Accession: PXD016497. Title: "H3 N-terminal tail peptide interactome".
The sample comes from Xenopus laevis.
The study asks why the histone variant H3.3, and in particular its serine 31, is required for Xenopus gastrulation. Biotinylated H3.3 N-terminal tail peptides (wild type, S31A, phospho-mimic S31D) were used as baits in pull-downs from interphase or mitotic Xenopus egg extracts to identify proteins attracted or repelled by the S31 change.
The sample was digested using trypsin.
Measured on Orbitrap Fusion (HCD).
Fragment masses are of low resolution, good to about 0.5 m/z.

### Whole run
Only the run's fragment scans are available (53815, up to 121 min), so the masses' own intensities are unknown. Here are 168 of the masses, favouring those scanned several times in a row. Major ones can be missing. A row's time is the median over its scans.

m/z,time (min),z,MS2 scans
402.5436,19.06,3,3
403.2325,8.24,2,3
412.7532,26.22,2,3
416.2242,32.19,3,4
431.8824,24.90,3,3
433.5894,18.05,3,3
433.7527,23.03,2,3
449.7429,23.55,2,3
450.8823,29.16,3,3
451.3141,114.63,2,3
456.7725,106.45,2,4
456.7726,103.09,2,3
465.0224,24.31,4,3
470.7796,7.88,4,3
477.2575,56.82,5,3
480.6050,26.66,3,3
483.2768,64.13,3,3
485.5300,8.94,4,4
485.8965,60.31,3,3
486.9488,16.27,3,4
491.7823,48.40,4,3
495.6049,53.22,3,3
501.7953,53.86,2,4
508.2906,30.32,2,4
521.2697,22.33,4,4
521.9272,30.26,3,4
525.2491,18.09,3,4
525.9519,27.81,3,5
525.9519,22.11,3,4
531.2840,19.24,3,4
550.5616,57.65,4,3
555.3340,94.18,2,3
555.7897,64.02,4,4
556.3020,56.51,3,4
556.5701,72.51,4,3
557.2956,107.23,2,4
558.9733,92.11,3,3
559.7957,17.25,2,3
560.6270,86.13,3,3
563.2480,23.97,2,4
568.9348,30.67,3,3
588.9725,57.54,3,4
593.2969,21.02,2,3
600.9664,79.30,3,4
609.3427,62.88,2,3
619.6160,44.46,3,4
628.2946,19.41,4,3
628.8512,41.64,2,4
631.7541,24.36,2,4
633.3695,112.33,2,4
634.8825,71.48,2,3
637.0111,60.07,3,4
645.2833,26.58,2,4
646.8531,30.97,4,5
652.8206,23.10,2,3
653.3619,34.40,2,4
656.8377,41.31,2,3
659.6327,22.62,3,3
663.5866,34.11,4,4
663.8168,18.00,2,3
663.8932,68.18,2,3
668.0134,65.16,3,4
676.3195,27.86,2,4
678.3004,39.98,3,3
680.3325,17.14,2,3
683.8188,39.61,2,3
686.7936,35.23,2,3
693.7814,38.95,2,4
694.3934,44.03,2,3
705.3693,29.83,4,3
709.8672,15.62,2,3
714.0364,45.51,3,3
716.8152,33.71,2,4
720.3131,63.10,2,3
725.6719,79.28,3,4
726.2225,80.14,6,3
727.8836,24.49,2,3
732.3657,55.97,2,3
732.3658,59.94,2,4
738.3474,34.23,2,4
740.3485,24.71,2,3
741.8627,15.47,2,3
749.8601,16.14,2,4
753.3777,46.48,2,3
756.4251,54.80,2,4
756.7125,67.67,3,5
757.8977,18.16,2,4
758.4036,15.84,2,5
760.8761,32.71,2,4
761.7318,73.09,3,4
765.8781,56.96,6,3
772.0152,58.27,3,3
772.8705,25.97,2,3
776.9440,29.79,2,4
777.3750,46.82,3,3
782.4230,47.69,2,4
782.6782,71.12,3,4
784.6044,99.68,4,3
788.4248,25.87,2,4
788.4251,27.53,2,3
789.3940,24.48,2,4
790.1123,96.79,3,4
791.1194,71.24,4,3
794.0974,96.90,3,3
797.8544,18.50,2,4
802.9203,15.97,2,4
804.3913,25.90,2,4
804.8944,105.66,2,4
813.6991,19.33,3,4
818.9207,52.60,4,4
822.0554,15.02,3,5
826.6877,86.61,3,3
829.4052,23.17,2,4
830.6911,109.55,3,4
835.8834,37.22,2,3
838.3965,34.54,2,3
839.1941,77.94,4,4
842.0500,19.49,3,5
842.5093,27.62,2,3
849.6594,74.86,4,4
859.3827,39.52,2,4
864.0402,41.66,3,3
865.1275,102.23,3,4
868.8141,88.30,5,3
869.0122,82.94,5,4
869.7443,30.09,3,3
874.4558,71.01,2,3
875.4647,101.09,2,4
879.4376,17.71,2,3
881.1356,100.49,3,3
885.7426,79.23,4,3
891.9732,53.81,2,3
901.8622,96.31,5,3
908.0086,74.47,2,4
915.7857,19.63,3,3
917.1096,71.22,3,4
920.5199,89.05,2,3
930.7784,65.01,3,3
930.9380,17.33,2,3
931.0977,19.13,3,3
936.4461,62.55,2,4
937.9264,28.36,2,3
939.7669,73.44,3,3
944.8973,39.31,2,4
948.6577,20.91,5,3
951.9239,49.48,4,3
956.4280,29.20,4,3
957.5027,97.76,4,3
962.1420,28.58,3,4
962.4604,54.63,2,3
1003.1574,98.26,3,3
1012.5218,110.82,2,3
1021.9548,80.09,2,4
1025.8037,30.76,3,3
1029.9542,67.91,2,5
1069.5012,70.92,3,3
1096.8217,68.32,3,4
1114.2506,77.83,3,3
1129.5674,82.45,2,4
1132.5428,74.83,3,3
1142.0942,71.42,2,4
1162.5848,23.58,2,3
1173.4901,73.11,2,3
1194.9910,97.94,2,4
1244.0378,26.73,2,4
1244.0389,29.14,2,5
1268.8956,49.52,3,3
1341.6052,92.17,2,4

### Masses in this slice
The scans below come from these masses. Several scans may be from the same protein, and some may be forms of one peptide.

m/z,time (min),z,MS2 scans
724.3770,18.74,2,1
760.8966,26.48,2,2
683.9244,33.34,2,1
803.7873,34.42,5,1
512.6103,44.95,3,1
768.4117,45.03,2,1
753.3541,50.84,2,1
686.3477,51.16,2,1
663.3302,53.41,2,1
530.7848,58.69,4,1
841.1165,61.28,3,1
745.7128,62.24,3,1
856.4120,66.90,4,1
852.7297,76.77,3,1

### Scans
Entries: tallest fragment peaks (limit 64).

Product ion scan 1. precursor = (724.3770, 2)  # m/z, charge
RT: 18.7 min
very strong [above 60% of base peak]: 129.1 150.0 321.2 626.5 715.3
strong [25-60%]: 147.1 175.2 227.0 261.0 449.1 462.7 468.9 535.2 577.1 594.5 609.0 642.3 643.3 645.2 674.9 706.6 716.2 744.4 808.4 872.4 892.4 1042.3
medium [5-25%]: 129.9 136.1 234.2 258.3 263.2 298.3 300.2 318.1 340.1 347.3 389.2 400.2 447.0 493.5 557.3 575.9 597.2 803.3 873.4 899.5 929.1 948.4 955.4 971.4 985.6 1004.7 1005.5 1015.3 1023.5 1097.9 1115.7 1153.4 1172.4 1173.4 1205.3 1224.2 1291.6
Assignments: {"147.1": "y_1", "389.2": "y_3", "645.2": "y_5", "744.4": "y_6", "872.4": "y_7", "985.6": "y_8", "493.5": "y_8(2+)", "594.5": "y_10(2+)", "261.0": "b_2", "462.7": "b_4", "575.9": "b_5", "803.3": "b_7", "1172.4": "b_10", "129.1": "y_1-H2O", "1042.3": "b_9-NH3", "715.3": "precursor-H2O(2+)", "873.4": "y_7 M+1", "1173.4": "b_10 M+1"}
Best hit: (ac)-CDSDIKVKQLEK, almost certain, 99%
Source protein: Stathmin-1-A (stmn1-a, Q09006)

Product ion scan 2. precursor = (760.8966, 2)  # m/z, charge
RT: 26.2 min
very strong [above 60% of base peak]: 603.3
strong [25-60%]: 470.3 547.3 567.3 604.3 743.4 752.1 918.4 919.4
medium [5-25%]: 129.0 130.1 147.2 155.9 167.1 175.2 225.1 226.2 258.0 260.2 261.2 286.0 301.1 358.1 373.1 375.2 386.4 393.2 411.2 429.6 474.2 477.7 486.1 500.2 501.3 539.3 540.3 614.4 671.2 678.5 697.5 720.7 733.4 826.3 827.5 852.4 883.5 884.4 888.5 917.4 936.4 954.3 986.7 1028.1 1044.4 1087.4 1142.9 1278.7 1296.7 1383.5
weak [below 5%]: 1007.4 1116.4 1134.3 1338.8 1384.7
Assignments: {"147.2": "y_1", "373.1": "y_3", "470.3": "y_4", "567.3": "y_5", "1296.7": "y_12", "1383.5": "y_13", "225.1": "b_2", "671.2": "b_6", "883.5": "b_8", "954.3": "b_9", "477.7": "b_9(2+)", "129.0": "y_1-H2O", "1278.7": "y_12-H2O", "936.4": "b_9-H2O", "752.1": "precursor-H2O(2+)", "1384.7": "y_13 M+1"}
Best hit: HSQNGFIVAPPPEK, almost certain, 99%
Source protein: Sorting nexin-1 (snx1.S, A0A8J1MS48)

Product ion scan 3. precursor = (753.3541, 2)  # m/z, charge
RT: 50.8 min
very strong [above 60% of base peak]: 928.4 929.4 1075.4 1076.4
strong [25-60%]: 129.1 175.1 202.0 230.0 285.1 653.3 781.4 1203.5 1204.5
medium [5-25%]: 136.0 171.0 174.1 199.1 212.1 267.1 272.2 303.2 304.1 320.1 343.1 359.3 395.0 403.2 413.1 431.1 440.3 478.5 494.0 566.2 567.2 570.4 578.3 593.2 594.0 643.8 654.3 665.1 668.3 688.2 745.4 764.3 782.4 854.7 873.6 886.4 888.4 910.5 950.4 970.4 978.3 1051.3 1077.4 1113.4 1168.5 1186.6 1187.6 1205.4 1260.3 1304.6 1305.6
Assignments: {"175.1": "y_1", "304.1": "y_2", "403.2": "y_3", "566.2": "y_4", "653.3": "y_5", "781.4": "y_6", "928.4": "y_7", "1075.4": "y_8", "1203.5": "y_9", "1304.6": "y_10", "202.0": "b_2", "303.2": "b_3", "431.1": "b_4", "578.3": "b_5", "764.3": "y_6-NH3", "910.5": "y_7-H2O", "285.1": "b_3-H2O", "413.1": "b_4-H2O", "174.1": "a_2", "136.0": "Imm-Y", "567.2": "y_4 M+1", "654.3": "y_5 M+1", "782.4": "y_6 M+1", "929.4": "y_7 M+1", "1076.4": "y_8 M+1", "1204.5": "y_9 M+1"}
Best hit: NSTQFFQSYVER, almost certain, 99%
Source protein: Cytoskeleton-associated protein 5-A-like isoform X1 (LOC108715250, A0A8J1KHR5)

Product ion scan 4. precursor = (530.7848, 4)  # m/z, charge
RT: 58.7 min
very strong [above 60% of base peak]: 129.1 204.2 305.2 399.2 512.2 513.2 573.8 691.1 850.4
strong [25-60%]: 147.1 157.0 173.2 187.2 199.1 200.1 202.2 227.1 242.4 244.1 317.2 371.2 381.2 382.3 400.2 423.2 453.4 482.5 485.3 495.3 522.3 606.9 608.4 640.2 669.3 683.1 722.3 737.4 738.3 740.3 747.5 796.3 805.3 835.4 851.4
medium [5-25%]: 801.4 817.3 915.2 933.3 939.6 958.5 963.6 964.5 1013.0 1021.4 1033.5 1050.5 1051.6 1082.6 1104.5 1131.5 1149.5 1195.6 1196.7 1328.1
Assignments: {"147.1": "y_1", "204.2": "y_2", "317.2": "y_3", "608.4": "y_5", "737.4": "y_6", "850.4": "y_7", "963.6": "y_8", "482.5": "y_8(2+)", "1050.5": "y_9", "640.2": "y_11(2+)", "691.1": "y_12(2+)", "805.3": "y_14(2+)", "939.6": "y_16(2+)", "399.2": "b_3", "200.1": "b_3(2+)", "512.2": "b_4", "740.3": "b_6", "129.1": "y_1-H2O", "1033.5": "y_9-NH3", "381.2": "b_3-H2O", "495.3": "b_4-NH3", "371.2": "a_3", "851.4": "y_7 M+1", "1051.6": "y_9 M+1"}
Best hit: NQRIPMTDNSLIEKYLGK, almost certain, 99%
Source protein: Large ribosomal subunit protein uL30 (rpl7.L, Q3B8I3)

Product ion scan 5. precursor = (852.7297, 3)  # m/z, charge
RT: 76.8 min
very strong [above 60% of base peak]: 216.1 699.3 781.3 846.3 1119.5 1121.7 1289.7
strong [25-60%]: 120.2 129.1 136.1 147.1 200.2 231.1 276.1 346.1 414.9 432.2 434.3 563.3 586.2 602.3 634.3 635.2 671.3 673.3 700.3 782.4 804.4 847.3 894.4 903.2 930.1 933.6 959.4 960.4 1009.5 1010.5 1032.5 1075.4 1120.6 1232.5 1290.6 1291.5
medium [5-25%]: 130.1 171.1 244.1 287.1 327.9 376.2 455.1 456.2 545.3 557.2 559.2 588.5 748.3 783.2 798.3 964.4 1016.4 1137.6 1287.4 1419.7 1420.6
Assignments: {"147.1": "y_1", "434.3": "y_4", "563.3": "y_5", "634.3": "y_6", "781.3": "y_7", "894.4": "y_8", "1009.5": "y_9", "1137.6": "y_10", "586.2": "b_5", "699.3": "b_6", "846.3": "b_7", "959.4": "b_8", "129.1": "y_1-H2O", "545.3": "y_5-H2O", "671.3": "a_6", "782.4": "y_7 M+1", "847.3": "b_7 M+1"}
Best hit: ERENGLFLDDDDQDLFAESTVK, almost certain, 99%
Source protein: a variant or close relative of Sorting nexin-1 (snx1.S, A0A8J1MS48)

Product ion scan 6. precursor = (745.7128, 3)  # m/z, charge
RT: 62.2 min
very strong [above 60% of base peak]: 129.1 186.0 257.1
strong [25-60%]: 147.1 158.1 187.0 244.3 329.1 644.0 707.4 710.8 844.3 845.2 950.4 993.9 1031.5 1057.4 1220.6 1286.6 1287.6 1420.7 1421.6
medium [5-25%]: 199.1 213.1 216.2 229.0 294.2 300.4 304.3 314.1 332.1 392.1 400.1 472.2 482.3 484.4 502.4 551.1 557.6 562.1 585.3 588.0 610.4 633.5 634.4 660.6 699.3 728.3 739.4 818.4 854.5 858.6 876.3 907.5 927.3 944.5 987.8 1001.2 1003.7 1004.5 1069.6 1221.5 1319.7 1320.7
Assignments: {"147.1": "y_1", "294.2": "y_2", "707.4": "y_6", "844.3": "y_7", "472.2": "y_8(2+)", "1057.4": "y_9", "1220.6": "y_10", "1319.7": "y_11", "1420.7": "y_12", "710.8": "y_12(2+)", "551.1": "y_14(3+)", "876.3": "y_15(2+)", "186.0": "b_2", "257.1": "b_3", "585.3": "b_6", "699.3": "b_7-NH3", "158.1": "a_2", "229.0": "a_3", "129.1": "y_1-H2O or b_3(2+)", "660.6": "y_11(2+) or y_17(3+)", "845.2": "y_7 M+1", "1221.5": "y_10 M+1", "1320.7": "y_11 M+1", "1421.6": "y_12 M+1"}
Best hit: NAALNTMVTVYNVHGEQVFK, almost certain, 99%
Source protein: Cytoskeleton-associated protein 5-A-like isoform X1 (LOC108715250, A0A8J1KHR5)

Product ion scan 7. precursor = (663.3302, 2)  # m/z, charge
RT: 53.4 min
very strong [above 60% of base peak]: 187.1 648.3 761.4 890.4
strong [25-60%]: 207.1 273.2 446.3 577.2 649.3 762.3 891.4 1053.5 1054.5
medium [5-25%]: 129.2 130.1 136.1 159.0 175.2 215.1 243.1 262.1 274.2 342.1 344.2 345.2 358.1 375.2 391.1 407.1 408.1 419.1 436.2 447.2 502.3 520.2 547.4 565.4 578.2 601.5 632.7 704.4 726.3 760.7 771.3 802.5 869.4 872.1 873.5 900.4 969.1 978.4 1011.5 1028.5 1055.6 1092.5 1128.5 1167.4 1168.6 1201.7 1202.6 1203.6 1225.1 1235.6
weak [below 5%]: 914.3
Assignments: {"175.2": "y_1", "262.1": "y_2", "375.2": "y_3", "446.3": "y_4", "577.2": "y_5", "648.3": "y_6", "761.4": "y_7", "890.4": "y_8", "1053.5": "y_9", "159.0": "b_2", "273.2": "b_3", "436.2": "b_4", "565.4": "b_5", "358.1": "y_3-NH3", "873.5": "y_8-NH3", "419.1": "b_4-NH3", "408.1": "a_4", "136.1": "Imm-Y", "447.2": "y_4 M+1", "578.2": "y_5 M+1", "762.3": "y_7 M+1", "891.4": "y_8 M+1", "1054.5": "y_9 M+1"}
Best hit: TGNYELAMALSR, almost certain, 99%
Source protein: Dolichyl-diphosphooligosaccharide--protein glycosyltransferase 48 kDa subunit (ddost, Q6GNR9)

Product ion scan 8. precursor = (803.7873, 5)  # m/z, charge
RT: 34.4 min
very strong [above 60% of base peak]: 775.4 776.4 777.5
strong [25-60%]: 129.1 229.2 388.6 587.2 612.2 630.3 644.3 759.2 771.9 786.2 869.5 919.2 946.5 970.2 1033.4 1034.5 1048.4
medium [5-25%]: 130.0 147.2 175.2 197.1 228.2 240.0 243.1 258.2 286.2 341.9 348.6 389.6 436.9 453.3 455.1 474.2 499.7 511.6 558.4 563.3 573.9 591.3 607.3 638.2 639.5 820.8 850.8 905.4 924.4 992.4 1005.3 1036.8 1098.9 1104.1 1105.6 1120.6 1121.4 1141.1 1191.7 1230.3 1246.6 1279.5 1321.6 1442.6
Assignments: {"147.2": "y_1", "946.5": "y_8", "1120.6": "y_10", "1191.7": "y_11", "1048.4": "y_20(2+)", "1098.9": "y_21(2+)", "1321.6": "y_25(2+)", "1442.6": "y_27(2+)", "630.3": "b_5", "905.4": "b_7", "453.3": "b_7(2+)", "258.2": "y_2-NH3", "612.2": "b_5-H2O", "474.2": "a_4 or y_8(2+)", "777.5": "b_6 or y_15(2+)", "1033.4": "y_9 or b_8", "1121.4": "y_10 M+1"}
Best hit: ESREQFQQVELDSNQTRPSTTTSSSASSTNIDDLKK, highly likely, 90%
Source protein: Cytoskeleton-associated protein 5-A-like isoform X1 (LOC108715250, A0A8J1KHR5)

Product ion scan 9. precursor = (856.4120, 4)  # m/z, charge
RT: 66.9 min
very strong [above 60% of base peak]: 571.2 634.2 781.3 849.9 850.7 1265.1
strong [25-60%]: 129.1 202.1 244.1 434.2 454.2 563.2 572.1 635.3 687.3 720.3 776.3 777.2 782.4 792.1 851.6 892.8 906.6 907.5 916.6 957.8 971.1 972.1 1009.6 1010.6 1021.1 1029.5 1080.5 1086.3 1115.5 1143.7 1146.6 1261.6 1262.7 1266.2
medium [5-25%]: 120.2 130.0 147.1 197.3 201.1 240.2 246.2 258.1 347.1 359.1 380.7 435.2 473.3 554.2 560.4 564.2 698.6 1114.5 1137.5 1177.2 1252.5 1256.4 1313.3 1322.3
Assignments: {"147.1": "y_1", "246.2": "y_2", "347.1": "y_3", "434.2": "y_4", "563.2": "y_5", "634.2": "y_6", "781.3": "y_7", "1009.6": "y_9", "1137.5": "y_10", "1252.5": "y_11", "258.1": "b_2", "454.2": "b_4", "720.3": "b_13(2+)", "849.9": "b_15(2+)", "906.6": "b_16(2+)", "971.1": "b_17(2+)", "1086.3": "b_19(2+)", "1143.7": "b_20(2+)", "129.1": "y_1-H2O", "240.2": "b_2-H2O", "776.3": "b_14(2+) or b_7-H2O", "564.2": "y_5 M+1", "635.3": "y_6 M+1", "782.4": "y_7 M+1"}
Best hit: KEPVPDQTSRENGLFLEDDDQDLFAESTVK, almost certain, 99%
Source protein: Sorting nexin-1 (snx1.S, A0A8J1MS48)

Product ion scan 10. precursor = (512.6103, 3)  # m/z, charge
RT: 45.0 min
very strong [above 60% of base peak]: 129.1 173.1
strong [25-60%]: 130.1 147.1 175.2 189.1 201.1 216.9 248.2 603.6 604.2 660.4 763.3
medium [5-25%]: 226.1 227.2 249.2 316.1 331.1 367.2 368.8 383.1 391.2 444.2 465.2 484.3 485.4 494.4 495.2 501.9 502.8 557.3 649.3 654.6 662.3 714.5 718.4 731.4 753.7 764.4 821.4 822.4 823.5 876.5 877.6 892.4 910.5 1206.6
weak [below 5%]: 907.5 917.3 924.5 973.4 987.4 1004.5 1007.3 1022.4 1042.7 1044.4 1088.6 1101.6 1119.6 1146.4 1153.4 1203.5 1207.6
Assignments: {"147.1": "y_1", "248.2": "y_2", "662.3": "y_6", "763.3": "y_7", "876.5": "y_8", "1004.5": "y_9", "502.8": "y_9(2+)", "1119.6": "y_10", "1206.6": "y_11", "603.6": "y_11(2+)", "216.9": "b_2", "129.1": "y_1-H2O", "557.3": "y_5-H2O", "1101.6": "y_10-H2O", "189.1": "a_2", "660.4": "y_12(2+) or b_6", "764.4": "y_7 M+1", "877.6": "y_8 M+1", "1207.6": "y_11 M+1"}
Best hit: TDISDKITSDLVTK, almost certain, 99%
Source protein: Cytoskeleton-associated protein 5-A-like isoform X1 (LOC108715250, A0A8J1KHR5)

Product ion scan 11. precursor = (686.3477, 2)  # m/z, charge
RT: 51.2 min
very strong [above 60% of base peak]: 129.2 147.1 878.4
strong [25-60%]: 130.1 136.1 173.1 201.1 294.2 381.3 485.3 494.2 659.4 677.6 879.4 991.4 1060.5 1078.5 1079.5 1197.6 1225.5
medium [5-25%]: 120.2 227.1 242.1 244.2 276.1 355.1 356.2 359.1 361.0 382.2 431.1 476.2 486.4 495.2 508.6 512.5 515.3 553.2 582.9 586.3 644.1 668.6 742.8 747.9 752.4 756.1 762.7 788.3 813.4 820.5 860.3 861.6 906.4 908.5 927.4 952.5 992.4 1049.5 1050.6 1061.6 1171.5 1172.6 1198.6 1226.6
Assignments: {"147.1": "y_1", "294.2": "y_2", "381.3": "y_3", "494.2": "y_4", "813.4": "y_7", "485.3": "y_8(2+)", "1171.5": "y_10", "586.3": "y_10(2+)", "201.1": "b_2", "878.4": "b_8", "991.4": "b_9", "1078.5": "b_10", "1225.5": "b_11", "129.2": "y_1-H2O", "276.1": "y_2-H2O", "860.3": "b_8-H2O", "1060.5": "b_10-H2O", "173.1": "a_2", "476.2": "y_4-H2O or y_8-H2O(2+)", "677.6": "precursor-H2O(2+)", "120.2": "Imm-F", "495.2": "y_4 M+1", "879.4": "b_8 M+1", "992.4": "b_9 M+1", "1061.6": "b_10-H2O M+1", "1079.5": "b_10 M+1", "1226.6": "b_11 M+1"}
Best hit: SLSDRGFDLSFK, almost certain, 99%
Source protein: Dolichyl-diphosphooligosaccharide--protein glycosyltransferase 48 kDa subunit (ddost, Q6GNR9)

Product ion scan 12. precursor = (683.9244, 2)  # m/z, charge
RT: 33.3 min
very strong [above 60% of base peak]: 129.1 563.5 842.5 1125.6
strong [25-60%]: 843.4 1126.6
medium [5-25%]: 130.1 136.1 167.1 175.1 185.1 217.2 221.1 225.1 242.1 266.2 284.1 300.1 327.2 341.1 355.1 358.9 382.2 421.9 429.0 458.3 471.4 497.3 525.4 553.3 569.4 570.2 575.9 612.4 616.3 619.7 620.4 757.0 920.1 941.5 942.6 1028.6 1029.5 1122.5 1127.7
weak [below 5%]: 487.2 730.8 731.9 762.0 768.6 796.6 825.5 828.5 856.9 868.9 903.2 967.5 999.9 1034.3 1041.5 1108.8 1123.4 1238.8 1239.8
Assignments: {"175.1": "y_1", "616.3": "y_5", "842.5": "y_7", "421.9": "y_7(2+)", "941.5": "y_8", "471.4": "y_8(2+)", "1028.6": "y_9", "1125.6": "y_10", "563.5": "y_10(2+)", "1238.8": "y_11", "620.4": "y_11(2+)", "242.1": "b_2", "525.4": "b_5", "825.5": "y_7-NH3", "225.1": "b_2-NH3", "497.3": "a_5", "843.4": "y_7 M+1", "1029.5": "y_9 M+1", "1126.6": "y_10 M+1", "1239.8": "y_11 M+1"}
Best hit: KLPSVPESLLKR, almost certain, 99%
Source protein: Large ribosomal subunit protein uL30 (rpl7.L, Q3B8I3)

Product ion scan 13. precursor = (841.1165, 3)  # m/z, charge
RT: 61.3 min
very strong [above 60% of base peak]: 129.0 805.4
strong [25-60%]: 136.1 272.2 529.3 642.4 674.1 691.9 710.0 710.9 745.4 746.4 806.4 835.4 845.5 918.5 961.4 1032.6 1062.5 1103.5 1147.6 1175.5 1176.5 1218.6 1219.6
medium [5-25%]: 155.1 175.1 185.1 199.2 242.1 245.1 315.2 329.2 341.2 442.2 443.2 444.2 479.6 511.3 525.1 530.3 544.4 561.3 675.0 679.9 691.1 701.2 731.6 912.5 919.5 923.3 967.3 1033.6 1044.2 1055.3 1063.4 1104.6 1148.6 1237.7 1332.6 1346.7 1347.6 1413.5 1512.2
Assignments: {"175.1": "y_1", "272.2": "y_2", "442.2": "y_4", "529.3": "y_5", "642.4": "y_6", "805.4": "y_7", "918.5": "y_8", "1032.6": "y_9", "1103.5": "y_10", "1218.6": "y_11", "1346.7": "y_12", "674.1": "y_12(2+)", "845.5": "y_15(2+)", "561.3": "b_5", "961.4": "b_9", "1062.5": "b_10", "1175.5": "b_11", "710.0": "b_13(2+)", "511.3": "y_5-H2O", "745.4": "b_7 or b_14(2+)", "835.4": "precursor-H2O(3+)", "136.1": "Imm-Y", "530.3": "y_5 M+1", "806.4": "y_7 M+1", "919.5": "y_8 M+1", "1033.6": "y_9 M+1", "1063.4": "b_10 M+1", "1104.6": "y_10 M+1", "1219.6": "y_11 M+1"}
Best hit: VSFARPSSETIKDANLYISGLPR, almost certain, 99%
Source protein: ELAV-like protein 1-B (elavl1-b, Q5U259)

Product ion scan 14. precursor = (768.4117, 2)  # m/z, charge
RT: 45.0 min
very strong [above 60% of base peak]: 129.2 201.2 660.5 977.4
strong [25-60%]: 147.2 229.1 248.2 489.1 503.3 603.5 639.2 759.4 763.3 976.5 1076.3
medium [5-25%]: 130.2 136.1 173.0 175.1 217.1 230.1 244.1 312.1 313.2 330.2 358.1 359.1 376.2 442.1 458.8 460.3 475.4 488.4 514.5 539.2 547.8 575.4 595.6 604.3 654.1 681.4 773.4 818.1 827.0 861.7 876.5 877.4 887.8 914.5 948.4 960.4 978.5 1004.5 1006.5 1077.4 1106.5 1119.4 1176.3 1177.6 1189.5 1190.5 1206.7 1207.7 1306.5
The same neutral mass as scan 10, at another charge and at about the same time. Shared peaks include scan 10's b_2, y_1, y_2, y_7, y_8, y_9, y_10 and y_11.
Assignments: {"147.2": "y_1", "248.2": "y_2", "460.3": "y_4", "575.4": "y_5", "763.3": "y_7", "876.5": "y_8", "1004.5": "y_9", "1119.4": "y_10", "1206.7": "y_11", "217.1": "b_2", "330.2": "b_3", "773.4": "b_7", "1076.3": "b_10", "1189.5": "b_11", "129.2": "y_1-H2O", "312.1": "b_3-H2O", "660.5": "y_12(2+) or b_6", "759.4": "precursor-H2O(2+)", "1077.4": "b_10 M+1", "1190.5": "b_11 M+1", "1207.7": "y_11 M+1"}
Best hit: TDISDKITSDLVTK, almost certain, 99%
Source protein: Cytoskeleton-associated protein 5-A-like isoform X1 (LOC108715250, A0A8J1KHR5)

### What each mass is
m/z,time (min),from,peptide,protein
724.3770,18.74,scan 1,(ac)-CDSDIKVKQLEK,stmn1-a
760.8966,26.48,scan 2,HSQNGFIVAPPPEK,snx1.S
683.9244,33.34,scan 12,KLPSVPESLLKR,rpl7.L
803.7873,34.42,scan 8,ESREQFQQVELDSNQTRPSTTTSSSASSTNIDDLKK,Cytoskeleton-associated protein 5-A-like isoform X1 (A0A8J1KHR5)
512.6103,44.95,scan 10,TDISDKITSDLVTK,Cytoskeleton-associated protein 5-A-like isoform X1 (A0A8J1KHR5)
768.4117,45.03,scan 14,TDISDKITSDLVTK,Cytoskeleton-associated protein 5-A-like isoform X1 (A0A8J1KHR5)
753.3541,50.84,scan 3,NSTQFFQSYVER,Cytoskeleton-associated protein 5-A-like isoform X1 (A0A8J1KHR5)
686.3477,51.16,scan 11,SLSDRGFDLSFK,ddost
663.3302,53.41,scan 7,TGNYELAMALSR,ddost
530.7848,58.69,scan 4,NQRIPMTDNSLIEKYLGK,rpl7.L
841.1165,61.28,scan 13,VSFARPSSETIKDANLYISGLPR,elavl1-b
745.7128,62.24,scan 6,NAALNTMVTVYNVHGEQVFK,Cytoskeleton-associated protein 5-A-like isoform X1 (A0A8J1KHR5)
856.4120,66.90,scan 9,KEPVPDQTSRENGLFLEDDDQDLFAESTVK,snx1.S
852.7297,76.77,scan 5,ERENGLFLDDDDQDLFAESTVK,a variant or close relative of snx1.S

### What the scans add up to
- Scans 2, 5 and 9: 3 peptides of Sorting nexin-1 (snx1.S, A0A8J1MS48) or of its close relatives.
- Scans 3, 6, 8, 10 and 14: 4 peptides of Cytoskeleton-associated protein 5-A-like isoform X1 (LOC108715250, A0A8J1KHR5). These scans cover residues 852-865, 1413-1432, 1907-1918 and 2024-2059 of its 2069 residues.
- Scans 4 and 12: 2 peptides of Large ribosomal subunit protein uL30 (rpl7.L, Q3B8I3). These scans cover residues 8-19 and 162-179 of its 246 residues.
- Scans 7 and 11: 2 peptides of Dolichyl-diphosphooligosaccharide--protein glycosyltransferase 48 kDa subunit (ddost, Q6GNR9). These scans cover residues 48-59 and 268-279 of its 438 residues.